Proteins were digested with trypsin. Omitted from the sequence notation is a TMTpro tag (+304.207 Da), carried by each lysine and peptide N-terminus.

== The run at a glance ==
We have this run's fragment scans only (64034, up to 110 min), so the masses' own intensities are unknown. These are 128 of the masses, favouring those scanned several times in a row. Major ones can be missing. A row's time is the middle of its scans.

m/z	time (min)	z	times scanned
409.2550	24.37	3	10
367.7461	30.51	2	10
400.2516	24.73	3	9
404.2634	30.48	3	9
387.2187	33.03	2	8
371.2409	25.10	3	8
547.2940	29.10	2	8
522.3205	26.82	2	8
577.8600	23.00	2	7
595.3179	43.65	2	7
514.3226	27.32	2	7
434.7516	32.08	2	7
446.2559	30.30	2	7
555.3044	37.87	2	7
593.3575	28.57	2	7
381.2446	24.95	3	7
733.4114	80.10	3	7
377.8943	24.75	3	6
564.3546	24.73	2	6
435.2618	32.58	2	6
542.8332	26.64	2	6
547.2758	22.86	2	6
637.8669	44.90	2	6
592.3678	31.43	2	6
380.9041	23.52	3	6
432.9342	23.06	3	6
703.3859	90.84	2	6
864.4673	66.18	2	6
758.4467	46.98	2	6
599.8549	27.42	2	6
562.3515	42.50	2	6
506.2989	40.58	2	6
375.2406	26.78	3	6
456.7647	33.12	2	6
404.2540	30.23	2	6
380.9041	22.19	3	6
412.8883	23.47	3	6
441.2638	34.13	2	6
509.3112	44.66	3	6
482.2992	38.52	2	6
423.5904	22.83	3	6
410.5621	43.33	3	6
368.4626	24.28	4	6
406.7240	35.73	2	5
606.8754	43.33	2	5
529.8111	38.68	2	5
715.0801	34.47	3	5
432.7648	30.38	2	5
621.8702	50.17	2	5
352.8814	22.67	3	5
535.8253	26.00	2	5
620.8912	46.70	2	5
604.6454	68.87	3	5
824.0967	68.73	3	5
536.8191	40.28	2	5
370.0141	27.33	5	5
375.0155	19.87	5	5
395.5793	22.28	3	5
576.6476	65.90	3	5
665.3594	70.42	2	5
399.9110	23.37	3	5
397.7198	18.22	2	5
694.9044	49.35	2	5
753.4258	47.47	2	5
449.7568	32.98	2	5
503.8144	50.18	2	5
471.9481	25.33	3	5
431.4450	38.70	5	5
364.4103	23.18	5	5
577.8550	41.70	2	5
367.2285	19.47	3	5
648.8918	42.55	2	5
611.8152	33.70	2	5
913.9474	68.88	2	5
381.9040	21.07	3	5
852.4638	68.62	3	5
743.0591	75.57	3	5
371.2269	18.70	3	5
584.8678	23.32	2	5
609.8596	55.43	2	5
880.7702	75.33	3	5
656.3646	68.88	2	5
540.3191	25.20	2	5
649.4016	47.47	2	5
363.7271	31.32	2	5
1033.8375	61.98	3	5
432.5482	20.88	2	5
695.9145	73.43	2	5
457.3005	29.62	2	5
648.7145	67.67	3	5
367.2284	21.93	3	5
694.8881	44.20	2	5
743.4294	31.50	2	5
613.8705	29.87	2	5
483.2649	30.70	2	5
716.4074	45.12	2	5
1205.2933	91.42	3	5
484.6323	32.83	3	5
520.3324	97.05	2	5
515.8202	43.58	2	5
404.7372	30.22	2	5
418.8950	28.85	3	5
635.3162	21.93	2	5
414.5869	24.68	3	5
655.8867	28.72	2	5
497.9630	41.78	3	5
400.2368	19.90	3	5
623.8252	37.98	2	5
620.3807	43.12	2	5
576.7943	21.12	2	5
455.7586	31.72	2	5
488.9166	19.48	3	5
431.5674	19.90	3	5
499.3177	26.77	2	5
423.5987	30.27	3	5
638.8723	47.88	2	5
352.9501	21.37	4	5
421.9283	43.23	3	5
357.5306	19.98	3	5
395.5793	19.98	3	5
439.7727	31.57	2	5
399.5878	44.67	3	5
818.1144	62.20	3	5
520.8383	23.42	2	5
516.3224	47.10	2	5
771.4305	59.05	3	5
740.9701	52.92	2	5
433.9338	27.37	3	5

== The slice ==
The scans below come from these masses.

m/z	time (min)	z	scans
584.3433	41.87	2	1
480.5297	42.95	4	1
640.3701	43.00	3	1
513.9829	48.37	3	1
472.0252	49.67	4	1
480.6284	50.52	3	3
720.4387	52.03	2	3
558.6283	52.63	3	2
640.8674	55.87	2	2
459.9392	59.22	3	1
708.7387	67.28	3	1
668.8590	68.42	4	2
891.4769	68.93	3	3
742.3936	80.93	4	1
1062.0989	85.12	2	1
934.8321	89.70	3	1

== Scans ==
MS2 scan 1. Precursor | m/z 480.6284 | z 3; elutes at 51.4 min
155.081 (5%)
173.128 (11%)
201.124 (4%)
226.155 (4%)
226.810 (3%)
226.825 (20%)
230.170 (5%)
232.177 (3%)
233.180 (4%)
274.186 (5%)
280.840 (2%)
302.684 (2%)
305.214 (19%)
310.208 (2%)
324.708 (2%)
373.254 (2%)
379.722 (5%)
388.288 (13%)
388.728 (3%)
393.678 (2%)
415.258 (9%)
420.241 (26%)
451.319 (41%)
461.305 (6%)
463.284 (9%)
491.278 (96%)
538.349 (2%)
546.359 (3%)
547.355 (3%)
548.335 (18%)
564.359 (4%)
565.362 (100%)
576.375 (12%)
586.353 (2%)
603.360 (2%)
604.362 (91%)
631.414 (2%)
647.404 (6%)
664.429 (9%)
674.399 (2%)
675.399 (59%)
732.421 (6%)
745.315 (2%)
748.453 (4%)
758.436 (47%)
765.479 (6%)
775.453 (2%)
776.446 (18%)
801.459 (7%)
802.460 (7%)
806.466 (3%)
Best match: DAIATVNK
Estimated confidence: confident, 99%
Assigned peaks:
173.128: TV-CO internal
201.124: TV internal
305.214: whole tag
420.241: b1
451.319: y1
463.284: a2
491.278: b2
547.355: y2-H2O
548.335: y2-NH3
565.362: y2
586.353: b3-H2O
604.362: b3
647.404: y3-NH3
664.429: y3
675.399: b4
748.453: y4-NH3
758.436: b5-H2O
765.479: y4
776.446: b5

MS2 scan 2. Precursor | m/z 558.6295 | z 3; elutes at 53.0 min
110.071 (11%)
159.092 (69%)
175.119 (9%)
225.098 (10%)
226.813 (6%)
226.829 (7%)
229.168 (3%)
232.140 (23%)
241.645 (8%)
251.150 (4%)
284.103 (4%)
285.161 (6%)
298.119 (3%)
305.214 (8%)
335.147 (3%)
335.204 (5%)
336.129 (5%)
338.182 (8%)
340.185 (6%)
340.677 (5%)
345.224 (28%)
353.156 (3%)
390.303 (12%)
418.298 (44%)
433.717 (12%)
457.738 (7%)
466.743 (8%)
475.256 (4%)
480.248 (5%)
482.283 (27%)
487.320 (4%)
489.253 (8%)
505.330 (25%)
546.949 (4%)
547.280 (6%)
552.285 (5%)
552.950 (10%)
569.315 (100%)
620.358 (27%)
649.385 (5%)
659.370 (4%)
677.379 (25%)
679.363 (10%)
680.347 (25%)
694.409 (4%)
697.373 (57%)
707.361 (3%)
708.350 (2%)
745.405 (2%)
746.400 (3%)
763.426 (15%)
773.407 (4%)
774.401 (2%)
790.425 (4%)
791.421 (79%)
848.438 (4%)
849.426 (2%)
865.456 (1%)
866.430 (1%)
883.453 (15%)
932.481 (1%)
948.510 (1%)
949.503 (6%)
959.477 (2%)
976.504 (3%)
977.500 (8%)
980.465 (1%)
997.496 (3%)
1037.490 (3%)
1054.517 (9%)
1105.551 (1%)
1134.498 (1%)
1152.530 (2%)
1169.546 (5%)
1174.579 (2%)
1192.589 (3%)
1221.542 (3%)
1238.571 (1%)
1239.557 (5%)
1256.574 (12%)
Best match: ISN[+0.9840]GNWQSHIGR
Estimated confidence: confident, 99%
Assigned peaks:
110.071: H immonium
159.092: W immonium
175.119: y1
225.098: SH internal
232.140: y2
241.645: y4^2+
251.150: HI internal
285.161: y5^2+
305.214: whole tag
335.147: QSH-H2O internal
338.182: SHI internal
340.185: y6-H2O^2+
340.677: y6-NH3^2+
345.224: y3
353.156: QSH internal
390.303: a1
418.298: b1
433.717: y7-NH3^2+
482.283: y4
487.320: b2-H2O
505.330: b2
552.285: y5-NH3
552.950: parent-NH3^3+
569.315: y5
620.358: b3
649.385: a4
659.370: b4-H2O
677.379: b4
679.363: y6-H2O
680.347: y6-NH3
697.373: y6
763.426: a5
773.407: b5-H2O
774.401: b5-NH3
791.421: b5
866.430: y7-NH3
883.453: y7
949.503: a6
977.500: b6
980.465: y8-NH3
997.496: y8
1037.490: y9-NH3
1054.517: y9
1105.551: b7
1169.546: y10
1174.579: b8-H2O
1192.589: b8
1238.571: y11-H2O
1239.557: y11-NH3
1256.574: y11

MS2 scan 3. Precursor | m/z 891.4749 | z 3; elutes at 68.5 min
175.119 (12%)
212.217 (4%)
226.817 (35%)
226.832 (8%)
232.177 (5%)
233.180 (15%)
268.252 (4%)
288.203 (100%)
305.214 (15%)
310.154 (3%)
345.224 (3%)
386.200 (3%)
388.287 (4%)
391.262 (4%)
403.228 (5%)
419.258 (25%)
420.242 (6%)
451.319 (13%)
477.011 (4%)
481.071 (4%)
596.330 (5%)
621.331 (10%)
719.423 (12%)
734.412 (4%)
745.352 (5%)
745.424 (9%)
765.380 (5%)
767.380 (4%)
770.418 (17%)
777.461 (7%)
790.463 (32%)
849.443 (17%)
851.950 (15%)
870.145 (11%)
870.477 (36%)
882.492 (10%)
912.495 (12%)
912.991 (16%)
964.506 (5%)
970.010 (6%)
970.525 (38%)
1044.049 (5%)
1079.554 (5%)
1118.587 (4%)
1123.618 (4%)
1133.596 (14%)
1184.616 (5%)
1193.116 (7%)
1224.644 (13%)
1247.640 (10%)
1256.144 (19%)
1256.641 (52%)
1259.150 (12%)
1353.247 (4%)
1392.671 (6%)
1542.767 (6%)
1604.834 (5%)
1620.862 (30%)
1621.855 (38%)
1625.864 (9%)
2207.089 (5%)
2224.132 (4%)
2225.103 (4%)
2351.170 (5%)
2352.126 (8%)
Best match: NW[+15.9949]IDKEEYPQSAAIDLR
Estimated confidence: fairly confident, 90%
Assigned peaks:
175.119: y1
288.203: y2
305.214: whole tag
386.200: y3-NH3
391.262: a1
403.228: y3
419.258: b1
621.331: b2
734.412: b3
745.424: y7
770.418: b7^2+
790.463: IDKE internal
849.443: b4
851.950: b8^2+
912.495: y13^2+
912.991: y13^2+ iso1
964.506: b10^2+
970.010: y14^2+
970.525: y9
1118.587: y16-H2O^2+
1133.596: y10
1193.116: b15^2+

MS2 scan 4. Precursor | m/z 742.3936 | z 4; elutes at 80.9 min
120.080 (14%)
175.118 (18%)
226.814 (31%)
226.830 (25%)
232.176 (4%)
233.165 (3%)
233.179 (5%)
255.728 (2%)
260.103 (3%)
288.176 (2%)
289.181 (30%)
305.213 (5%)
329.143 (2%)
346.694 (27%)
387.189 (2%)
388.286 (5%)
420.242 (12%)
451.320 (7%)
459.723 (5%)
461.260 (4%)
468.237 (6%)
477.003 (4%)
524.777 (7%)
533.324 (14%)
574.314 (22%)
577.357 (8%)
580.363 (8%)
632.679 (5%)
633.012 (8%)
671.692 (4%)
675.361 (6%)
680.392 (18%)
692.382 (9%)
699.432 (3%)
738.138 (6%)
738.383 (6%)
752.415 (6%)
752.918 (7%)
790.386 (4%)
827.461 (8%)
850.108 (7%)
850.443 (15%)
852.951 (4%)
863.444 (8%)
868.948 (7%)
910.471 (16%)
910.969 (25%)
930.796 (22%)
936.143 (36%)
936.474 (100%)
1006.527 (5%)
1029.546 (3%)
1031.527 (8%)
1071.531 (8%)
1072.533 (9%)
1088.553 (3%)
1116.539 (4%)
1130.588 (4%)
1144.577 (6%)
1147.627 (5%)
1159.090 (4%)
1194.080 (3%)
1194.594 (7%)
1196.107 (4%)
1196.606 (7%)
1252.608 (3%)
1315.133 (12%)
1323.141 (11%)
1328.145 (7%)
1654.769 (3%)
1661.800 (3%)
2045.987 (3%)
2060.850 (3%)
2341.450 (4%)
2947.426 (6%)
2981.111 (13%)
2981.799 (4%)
Best match: DLFFEDKSNDVIQDDVFRR
Estimated confidence: confident, 99%
Assigned peaks:
120.080: F immonium
175.118: y1
289.181: y4^2+
305.213: whole tag
329.143: NDV internal
346.694: y5^2+
420.242: b1
459.723: y7-NH3^2+
461.260: y3-NH3
468.237: y7^2+
524.777: y8^2+
533.324: b2
574.314: y9^2+
577.357: y4
632.679: y13^3+
633.012: y13^3+ iso1
675.361: y5-NH3
680.392: b3
692.382: y5
738.138: parent-NH3^4+
738.383: parent-NH3^4+ iso1
752.415: b7^2+
752.918: b7^2+ iso1
790.386: y6-NH3
827.461: b4
852.951: b9^2+
910.471: b10^2+
910.969: b10^2+ iso1
1031.527: y8-NH3
1071.531: b6
1072.533: b6 iso1
1130.588: y9-NH3
1147.627: y9

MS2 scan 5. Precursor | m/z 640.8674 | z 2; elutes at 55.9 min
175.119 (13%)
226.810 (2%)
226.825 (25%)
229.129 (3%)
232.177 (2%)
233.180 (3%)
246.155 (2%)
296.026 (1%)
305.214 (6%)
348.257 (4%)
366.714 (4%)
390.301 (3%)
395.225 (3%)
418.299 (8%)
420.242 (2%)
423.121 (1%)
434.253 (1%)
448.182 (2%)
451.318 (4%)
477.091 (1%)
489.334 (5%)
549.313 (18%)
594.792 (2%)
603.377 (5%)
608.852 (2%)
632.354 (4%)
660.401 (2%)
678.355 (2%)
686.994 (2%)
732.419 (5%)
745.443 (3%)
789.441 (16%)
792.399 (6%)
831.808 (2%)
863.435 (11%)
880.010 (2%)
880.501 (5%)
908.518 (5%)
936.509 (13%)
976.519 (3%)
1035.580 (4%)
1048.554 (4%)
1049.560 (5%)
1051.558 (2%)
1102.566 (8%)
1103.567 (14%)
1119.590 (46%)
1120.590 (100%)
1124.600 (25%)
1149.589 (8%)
Best match: LANEGFVAR
Estimated confidence: confident, 99%
Assigned peaks:
175.119: y1
229.129: y2-NH3
246.155: y2
305.214: whole tag
390.301: a1
418.299: b1
448.182: NEGF internal
489.334: b2
549.313: y5
603.377: b3
632.354: parent-NH3^2+
678.355: y6
732.419: b4
789.441: b5
792.399: y7
863.435: y8
908.518: a6
936.509: b6
1035.580: b7

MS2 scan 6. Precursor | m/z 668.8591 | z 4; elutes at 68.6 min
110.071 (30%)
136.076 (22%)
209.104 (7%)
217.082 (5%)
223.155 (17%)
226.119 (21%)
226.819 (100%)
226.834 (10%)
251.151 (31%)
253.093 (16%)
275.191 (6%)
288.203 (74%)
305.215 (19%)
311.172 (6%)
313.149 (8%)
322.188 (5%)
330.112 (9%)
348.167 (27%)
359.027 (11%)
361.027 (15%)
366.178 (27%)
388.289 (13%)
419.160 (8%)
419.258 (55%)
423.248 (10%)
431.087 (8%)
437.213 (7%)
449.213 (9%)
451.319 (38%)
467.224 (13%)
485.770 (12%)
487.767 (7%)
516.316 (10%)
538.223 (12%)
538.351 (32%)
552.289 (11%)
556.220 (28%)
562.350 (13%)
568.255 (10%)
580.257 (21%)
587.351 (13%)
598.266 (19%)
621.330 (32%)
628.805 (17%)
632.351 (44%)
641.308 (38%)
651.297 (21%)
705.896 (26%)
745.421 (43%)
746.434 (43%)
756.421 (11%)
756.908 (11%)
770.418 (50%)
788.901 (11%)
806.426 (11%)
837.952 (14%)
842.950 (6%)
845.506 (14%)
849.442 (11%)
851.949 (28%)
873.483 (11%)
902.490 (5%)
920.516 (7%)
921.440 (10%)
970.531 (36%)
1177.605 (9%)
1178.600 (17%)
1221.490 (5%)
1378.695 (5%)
The same neutral mass as scan 3, in a different charge state and at about the same time. Recurring here: scan 3's b1, b2, b4, b7^2+, b8^2+, y2, y7 and y9.
Best match: NW[+15.9949]IDKEEYPQSAAIDLR
Estimated confidence: fairly confident, 90%
Assigned peaks:
136.076: Y immonium
288.203: y2
305.215: whole tag
313.149: PQS internal
419.258: b1
485.770: y9^2+
516.316: y4
587.351: y5
621.330: b2
705.896: b6^2+
745.421: y7
770.418: b7^2+
806.426: DKEE internal
842.950: b8-H2O^2+
849.442: b4
851.949: b8^2+
873.483: y8
970.531: y9

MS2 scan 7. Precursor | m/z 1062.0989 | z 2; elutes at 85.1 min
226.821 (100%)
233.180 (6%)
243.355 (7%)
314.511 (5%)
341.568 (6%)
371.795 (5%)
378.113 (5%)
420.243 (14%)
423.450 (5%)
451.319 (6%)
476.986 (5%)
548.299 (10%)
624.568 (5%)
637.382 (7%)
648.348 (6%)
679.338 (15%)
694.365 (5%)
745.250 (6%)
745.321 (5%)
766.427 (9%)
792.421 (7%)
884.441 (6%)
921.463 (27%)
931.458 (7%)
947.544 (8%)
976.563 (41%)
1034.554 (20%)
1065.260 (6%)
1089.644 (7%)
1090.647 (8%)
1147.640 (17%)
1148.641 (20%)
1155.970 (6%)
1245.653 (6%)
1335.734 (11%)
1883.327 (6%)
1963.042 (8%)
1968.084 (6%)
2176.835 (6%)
Best match: DQMIEILPLEKGE
Estimated confidence: confident, 99%
Assigned peaks:
420.243: b1
548.299: b2
637.382: y3
679.338: b3
766.427: y4
792.421: b4
921.463: b5
976.563: y6
1034.554: b6
1089.644: y7
1090.647: y7 iso1
1147.640: b7
1148.641: b7 iso1

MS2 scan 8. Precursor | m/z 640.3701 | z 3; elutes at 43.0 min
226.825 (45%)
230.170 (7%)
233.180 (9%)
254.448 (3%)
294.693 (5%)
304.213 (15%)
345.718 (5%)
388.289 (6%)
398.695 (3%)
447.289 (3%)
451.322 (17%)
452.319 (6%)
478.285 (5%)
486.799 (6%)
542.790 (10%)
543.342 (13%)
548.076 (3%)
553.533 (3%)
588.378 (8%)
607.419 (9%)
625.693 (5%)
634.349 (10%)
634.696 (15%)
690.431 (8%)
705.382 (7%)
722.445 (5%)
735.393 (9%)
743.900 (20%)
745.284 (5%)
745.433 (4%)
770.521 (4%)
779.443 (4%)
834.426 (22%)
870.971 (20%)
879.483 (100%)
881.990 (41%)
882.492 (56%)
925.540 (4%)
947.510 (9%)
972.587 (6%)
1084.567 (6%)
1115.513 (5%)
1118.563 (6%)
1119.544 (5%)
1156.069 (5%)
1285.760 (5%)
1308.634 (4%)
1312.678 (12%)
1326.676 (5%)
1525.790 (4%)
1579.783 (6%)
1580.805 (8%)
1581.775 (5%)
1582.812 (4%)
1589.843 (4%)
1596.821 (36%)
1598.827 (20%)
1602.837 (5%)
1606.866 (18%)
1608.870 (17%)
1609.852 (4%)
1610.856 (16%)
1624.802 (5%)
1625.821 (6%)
Best match: GTGNAEIHLDRK
Estimated confidence: confident, 99%
Assigned peaks:
304.213: y2^2+
451.322: y1
478.285: y5-NH3^2+
486.799: y5^2+
542.790: b8^2+
543.342: y6^2+
607.419: y2
634.349: b4
634.696: parent-NH3^3+
705.382: b5
722.445: y3
779.443: y11^2+
834.426: b6
947.510: b7
972.587: y5
1084.567: b8
1285.760: y8
1312.678: b10

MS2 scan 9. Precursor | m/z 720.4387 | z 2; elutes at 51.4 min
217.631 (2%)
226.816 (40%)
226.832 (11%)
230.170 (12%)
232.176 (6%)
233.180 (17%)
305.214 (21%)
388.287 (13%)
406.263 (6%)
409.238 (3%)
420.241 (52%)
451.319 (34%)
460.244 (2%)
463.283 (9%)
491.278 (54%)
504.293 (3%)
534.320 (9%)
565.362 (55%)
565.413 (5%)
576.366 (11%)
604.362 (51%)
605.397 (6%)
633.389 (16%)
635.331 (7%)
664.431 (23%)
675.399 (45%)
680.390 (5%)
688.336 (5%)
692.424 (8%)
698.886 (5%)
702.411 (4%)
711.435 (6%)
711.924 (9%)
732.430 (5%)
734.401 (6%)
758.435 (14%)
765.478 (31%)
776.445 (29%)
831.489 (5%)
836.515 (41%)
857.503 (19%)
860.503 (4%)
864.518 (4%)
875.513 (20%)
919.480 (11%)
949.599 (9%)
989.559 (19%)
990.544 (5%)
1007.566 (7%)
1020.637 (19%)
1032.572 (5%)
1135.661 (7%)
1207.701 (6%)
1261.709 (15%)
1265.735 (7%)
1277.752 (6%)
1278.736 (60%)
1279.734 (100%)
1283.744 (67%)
Same neutral mass as scan 1, at another charge and at about the same time. Recurring here: that scan's b2, b3, b4, b5, y1, y2, y3 and y4.
Best match: DAIATVNK
Estimated confidence: confident, 99%
Assigned peaks:
305.214: whole tag
420.241: b1
451.319: y1
463.283: a2
491.278: b2
565.362: y2
576.366: a3
604.362: b3
664.431: y3
675.399: b4
711.435: parent-H2O^2+
711.924: parent-NH3^2+
758.435: b5-H2O
765.478: y4
776.445: b5
836.515: y5
857.503: b6-H2O
875.513: b6
949.599: y6
989.559: b7
1020.637: y7

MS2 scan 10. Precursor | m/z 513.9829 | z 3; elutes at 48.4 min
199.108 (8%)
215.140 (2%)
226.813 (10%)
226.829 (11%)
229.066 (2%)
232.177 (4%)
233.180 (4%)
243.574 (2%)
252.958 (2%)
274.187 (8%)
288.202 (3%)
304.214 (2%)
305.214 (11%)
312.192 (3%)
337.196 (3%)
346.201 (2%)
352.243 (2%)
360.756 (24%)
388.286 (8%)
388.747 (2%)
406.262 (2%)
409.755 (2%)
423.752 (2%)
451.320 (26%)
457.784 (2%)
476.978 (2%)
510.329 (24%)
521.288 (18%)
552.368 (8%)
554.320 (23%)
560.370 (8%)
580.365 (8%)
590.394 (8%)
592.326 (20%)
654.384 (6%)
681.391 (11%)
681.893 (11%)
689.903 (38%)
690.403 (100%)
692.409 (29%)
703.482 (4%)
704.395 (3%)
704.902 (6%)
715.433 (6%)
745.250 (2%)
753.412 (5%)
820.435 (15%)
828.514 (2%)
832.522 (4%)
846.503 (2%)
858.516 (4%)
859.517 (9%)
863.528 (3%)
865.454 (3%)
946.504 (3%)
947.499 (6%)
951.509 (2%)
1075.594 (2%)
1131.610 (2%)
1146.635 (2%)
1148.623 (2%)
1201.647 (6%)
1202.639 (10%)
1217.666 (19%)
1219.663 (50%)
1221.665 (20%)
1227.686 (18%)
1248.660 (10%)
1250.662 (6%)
Best match: TDAVELRK
Estimated confidence: confident, 99%
Assigned peaks:
304.214: y2^2+
305.214: whole tag
352.243: y3-NH3^2+
360.756: y3^2+
406.262: b1
451.320: y1
510.329: y6^2+
521.288: b2
590.394: y2-NH3
592.326: b3
703.482: y3-NH3
820.435: b5
832.522: y4-NH3

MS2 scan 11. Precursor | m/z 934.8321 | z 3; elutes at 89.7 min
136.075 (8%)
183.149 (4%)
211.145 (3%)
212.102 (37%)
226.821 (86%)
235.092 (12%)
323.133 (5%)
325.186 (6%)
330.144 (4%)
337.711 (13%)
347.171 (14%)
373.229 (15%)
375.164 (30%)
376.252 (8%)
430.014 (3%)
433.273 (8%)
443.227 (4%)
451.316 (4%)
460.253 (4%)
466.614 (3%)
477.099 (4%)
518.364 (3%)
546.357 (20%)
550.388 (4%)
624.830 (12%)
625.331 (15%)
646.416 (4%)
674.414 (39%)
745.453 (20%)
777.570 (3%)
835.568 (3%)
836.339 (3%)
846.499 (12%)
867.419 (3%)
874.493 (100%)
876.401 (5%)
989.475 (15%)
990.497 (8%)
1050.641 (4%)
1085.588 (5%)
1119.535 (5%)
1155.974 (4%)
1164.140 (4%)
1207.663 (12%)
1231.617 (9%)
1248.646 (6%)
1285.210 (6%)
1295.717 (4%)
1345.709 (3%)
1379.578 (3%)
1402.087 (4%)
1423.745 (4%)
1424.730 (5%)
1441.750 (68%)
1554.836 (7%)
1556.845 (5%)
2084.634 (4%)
Best match: AGLQAEPNYLPLLELRDQLESE
Estimated confidence: confident, 99%
Assigned peaks:
136.075: Y immonium
183.149: LP-CO internal
211.145: LP internal
212.102: PN internal
235.092: y2
375.164: PNY internal
376.252: b1
433.273: b2
518.364: a3
546.357: b3
646.416: a4
674.414: b4
745.453: b5
846.499: a6
874.493: b6
876.401: y7
989.475: y8
1085.588: b8
1231.617: y10
1248.646: b9
1423.745: y12-H2O
1424.730: y12-NH3
1441.750: y12
1554.836: y13

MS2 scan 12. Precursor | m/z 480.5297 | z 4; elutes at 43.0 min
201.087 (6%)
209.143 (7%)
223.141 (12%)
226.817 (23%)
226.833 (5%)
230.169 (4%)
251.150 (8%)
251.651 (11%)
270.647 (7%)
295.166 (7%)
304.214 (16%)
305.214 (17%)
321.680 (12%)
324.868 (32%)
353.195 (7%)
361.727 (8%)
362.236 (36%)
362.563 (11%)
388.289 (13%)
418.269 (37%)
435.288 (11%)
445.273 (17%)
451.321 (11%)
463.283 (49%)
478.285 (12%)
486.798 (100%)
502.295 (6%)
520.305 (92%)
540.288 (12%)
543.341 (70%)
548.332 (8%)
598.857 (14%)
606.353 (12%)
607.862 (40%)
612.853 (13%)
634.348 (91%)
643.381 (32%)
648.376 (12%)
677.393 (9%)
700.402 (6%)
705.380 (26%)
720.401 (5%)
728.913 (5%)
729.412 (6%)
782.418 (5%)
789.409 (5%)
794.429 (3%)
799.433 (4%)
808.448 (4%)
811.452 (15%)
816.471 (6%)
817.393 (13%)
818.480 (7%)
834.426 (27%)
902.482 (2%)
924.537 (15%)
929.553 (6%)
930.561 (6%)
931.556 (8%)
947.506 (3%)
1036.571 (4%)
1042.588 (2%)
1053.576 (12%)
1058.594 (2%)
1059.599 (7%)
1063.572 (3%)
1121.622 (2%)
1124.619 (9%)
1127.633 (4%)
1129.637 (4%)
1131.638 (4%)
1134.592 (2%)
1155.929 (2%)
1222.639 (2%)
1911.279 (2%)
Same neutral mass as scan 8, at another charge and at about the same time. Shared peaks include that scan's b4, b5, b6, b7, y1, y2^2+, y5^2+ and y6^2+.
Best match: GTGNAEIHLDRK
Estimated confidence: confident, 99%
Assigned peaks:
201.087: AE internal
251.150: IH internal
304.214: y2^2+
305.214: whole tag
324.868: y5^3+
361.727: y3^2+
362.236: b1
362.563: y6^3+
418.269: y4^2+
435.288: a2
445.273: b2-H2O
451.321: y1
463.283: b2
478.285: y5-NH3^2+
486.798: y5^2+
502.295: b3-H2O
520.305: b3
543.341: y6^2+
598.857: y7-H2O^2+
606.353: a4
607.862: y7^2+
634.348: b4
643.381: y8^2+
677.393: a5
700.402: y9^2+
705.380: b5
720.401: y10-NH3^2+
728.913: y10^2+
729.412: y10^2+ iso1
817.393: b6-NH3
834.426: b6
947.506: b7

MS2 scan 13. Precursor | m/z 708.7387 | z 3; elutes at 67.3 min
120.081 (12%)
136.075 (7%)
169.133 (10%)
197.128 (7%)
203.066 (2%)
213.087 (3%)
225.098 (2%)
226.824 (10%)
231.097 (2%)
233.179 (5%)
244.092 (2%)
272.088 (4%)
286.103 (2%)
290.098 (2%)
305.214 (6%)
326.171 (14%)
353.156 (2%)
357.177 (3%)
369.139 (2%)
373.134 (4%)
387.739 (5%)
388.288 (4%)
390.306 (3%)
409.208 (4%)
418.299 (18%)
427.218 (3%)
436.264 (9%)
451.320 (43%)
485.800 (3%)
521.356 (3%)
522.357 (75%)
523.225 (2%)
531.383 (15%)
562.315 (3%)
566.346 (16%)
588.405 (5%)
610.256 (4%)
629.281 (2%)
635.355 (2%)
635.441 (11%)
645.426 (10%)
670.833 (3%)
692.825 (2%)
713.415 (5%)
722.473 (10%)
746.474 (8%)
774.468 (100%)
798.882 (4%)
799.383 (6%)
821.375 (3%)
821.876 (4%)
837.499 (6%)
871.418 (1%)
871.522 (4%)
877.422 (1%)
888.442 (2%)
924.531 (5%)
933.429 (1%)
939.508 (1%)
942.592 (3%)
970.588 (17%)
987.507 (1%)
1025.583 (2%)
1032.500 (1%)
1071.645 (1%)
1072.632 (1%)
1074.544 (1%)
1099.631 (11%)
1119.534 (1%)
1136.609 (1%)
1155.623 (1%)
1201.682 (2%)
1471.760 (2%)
Best match: no reliable match

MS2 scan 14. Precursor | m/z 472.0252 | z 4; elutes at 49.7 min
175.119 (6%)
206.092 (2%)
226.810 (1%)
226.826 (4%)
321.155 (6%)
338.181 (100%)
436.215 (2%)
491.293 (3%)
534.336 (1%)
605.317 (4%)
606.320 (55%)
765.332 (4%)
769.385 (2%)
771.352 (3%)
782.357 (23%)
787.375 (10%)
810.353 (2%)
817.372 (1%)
Best match: none found

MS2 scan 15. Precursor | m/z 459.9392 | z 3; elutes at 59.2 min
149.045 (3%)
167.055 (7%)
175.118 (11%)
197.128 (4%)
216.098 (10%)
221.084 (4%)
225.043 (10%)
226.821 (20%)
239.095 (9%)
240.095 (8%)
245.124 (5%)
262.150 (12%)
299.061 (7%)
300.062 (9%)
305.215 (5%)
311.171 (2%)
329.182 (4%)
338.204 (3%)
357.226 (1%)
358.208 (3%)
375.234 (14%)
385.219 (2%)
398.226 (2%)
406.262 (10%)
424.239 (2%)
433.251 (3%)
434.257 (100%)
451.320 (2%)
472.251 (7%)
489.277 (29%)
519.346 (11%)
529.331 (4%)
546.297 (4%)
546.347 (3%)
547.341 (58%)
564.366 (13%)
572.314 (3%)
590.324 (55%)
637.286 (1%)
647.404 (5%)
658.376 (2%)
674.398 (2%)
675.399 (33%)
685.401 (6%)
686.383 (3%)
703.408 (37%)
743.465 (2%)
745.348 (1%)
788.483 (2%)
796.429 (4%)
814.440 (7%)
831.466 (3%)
Best match: EIQLTNISR
Estimated confidence: confident, 99%
Assigned peaks:
175.118: y1
216.098: TN internal
245.124: y2-NH3
262.150: y2
305.215: whole tag
311.171: LTN-H2O internal
329.182: LTN internal
357.226: y3-H2O
358.208: y3-NH3
375.234: y3
406.262: a1
434.257: b1
472.251: y4-NH3
489.277: y4
519.346: a2
529.331: b2-H2O
547.341: b2
572.314: y5-H2O
590.324: y5
647.404: a3
658.376: b3-NH3
675.399: b3
685.401: y6-H2O
686.383: y6-NH3
703.408: y6
788.483: b4
814.440: y7-NH3
831.466: y7

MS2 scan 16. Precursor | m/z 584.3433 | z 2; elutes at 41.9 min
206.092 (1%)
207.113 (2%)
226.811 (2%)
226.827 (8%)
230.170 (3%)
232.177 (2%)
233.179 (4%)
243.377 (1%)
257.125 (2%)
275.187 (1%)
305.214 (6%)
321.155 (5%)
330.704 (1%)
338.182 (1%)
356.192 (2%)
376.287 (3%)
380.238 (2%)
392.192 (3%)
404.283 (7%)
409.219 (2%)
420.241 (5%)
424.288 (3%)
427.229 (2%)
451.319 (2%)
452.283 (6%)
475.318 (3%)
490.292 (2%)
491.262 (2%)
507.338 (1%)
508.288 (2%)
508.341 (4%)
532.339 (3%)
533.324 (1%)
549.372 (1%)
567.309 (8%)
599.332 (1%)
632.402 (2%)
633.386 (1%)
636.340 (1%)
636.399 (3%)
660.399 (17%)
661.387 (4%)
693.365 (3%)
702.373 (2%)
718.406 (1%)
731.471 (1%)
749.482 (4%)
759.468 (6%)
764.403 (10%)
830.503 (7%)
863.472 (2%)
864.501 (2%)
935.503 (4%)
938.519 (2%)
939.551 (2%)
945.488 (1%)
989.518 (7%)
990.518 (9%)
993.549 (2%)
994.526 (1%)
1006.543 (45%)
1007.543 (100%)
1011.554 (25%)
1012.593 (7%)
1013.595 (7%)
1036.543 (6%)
Best match: VAGQVAYR
Estimated confidence: confident, 99%
Assigned peaks:
305.214: whole tag
321.155: y2-NH3
338.182: y2
376.287: a1
392.192: y3-NH3
404.283: b1
409.219: y3
475.318: b2
491.262: y4-NH3
508.288: y4
532.339: b3
632.402: a4
636.340: y5
660.399: b4
693.365: y6
731.471: a5
759.468: b5
764.403: y7
830.503: b6

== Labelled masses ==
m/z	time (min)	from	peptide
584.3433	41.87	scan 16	VAGQVAYR
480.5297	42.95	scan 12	GTGNAEIHLDRK
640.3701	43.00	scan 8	GTGNAEIHLDRK
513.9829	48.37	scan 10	TDAVELRK
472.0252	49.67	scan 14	unlabelled
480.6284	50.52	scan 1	DAIATVNK
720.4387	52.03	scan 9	DAIATVNK
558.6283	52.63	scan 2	ISN[+0.9840]GNWQSHIGR
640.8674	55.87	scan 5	LANEGFVAR
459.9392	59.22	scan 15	EIQLTNISR
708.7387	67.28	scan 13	unlabelled
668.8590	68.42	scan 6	NW[+15.9949]IDKEEYPQSAAIDLR
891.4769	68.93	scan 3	NW[+15.9949]IDKEEYPQSAAIDLR
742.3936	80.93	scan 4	DLFFEDKSNDVIQDDVFRR
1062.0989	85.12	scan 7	DQMIEILPLEKGE
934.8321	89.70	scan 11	AGLQAEPNYLPLLELRDQLESE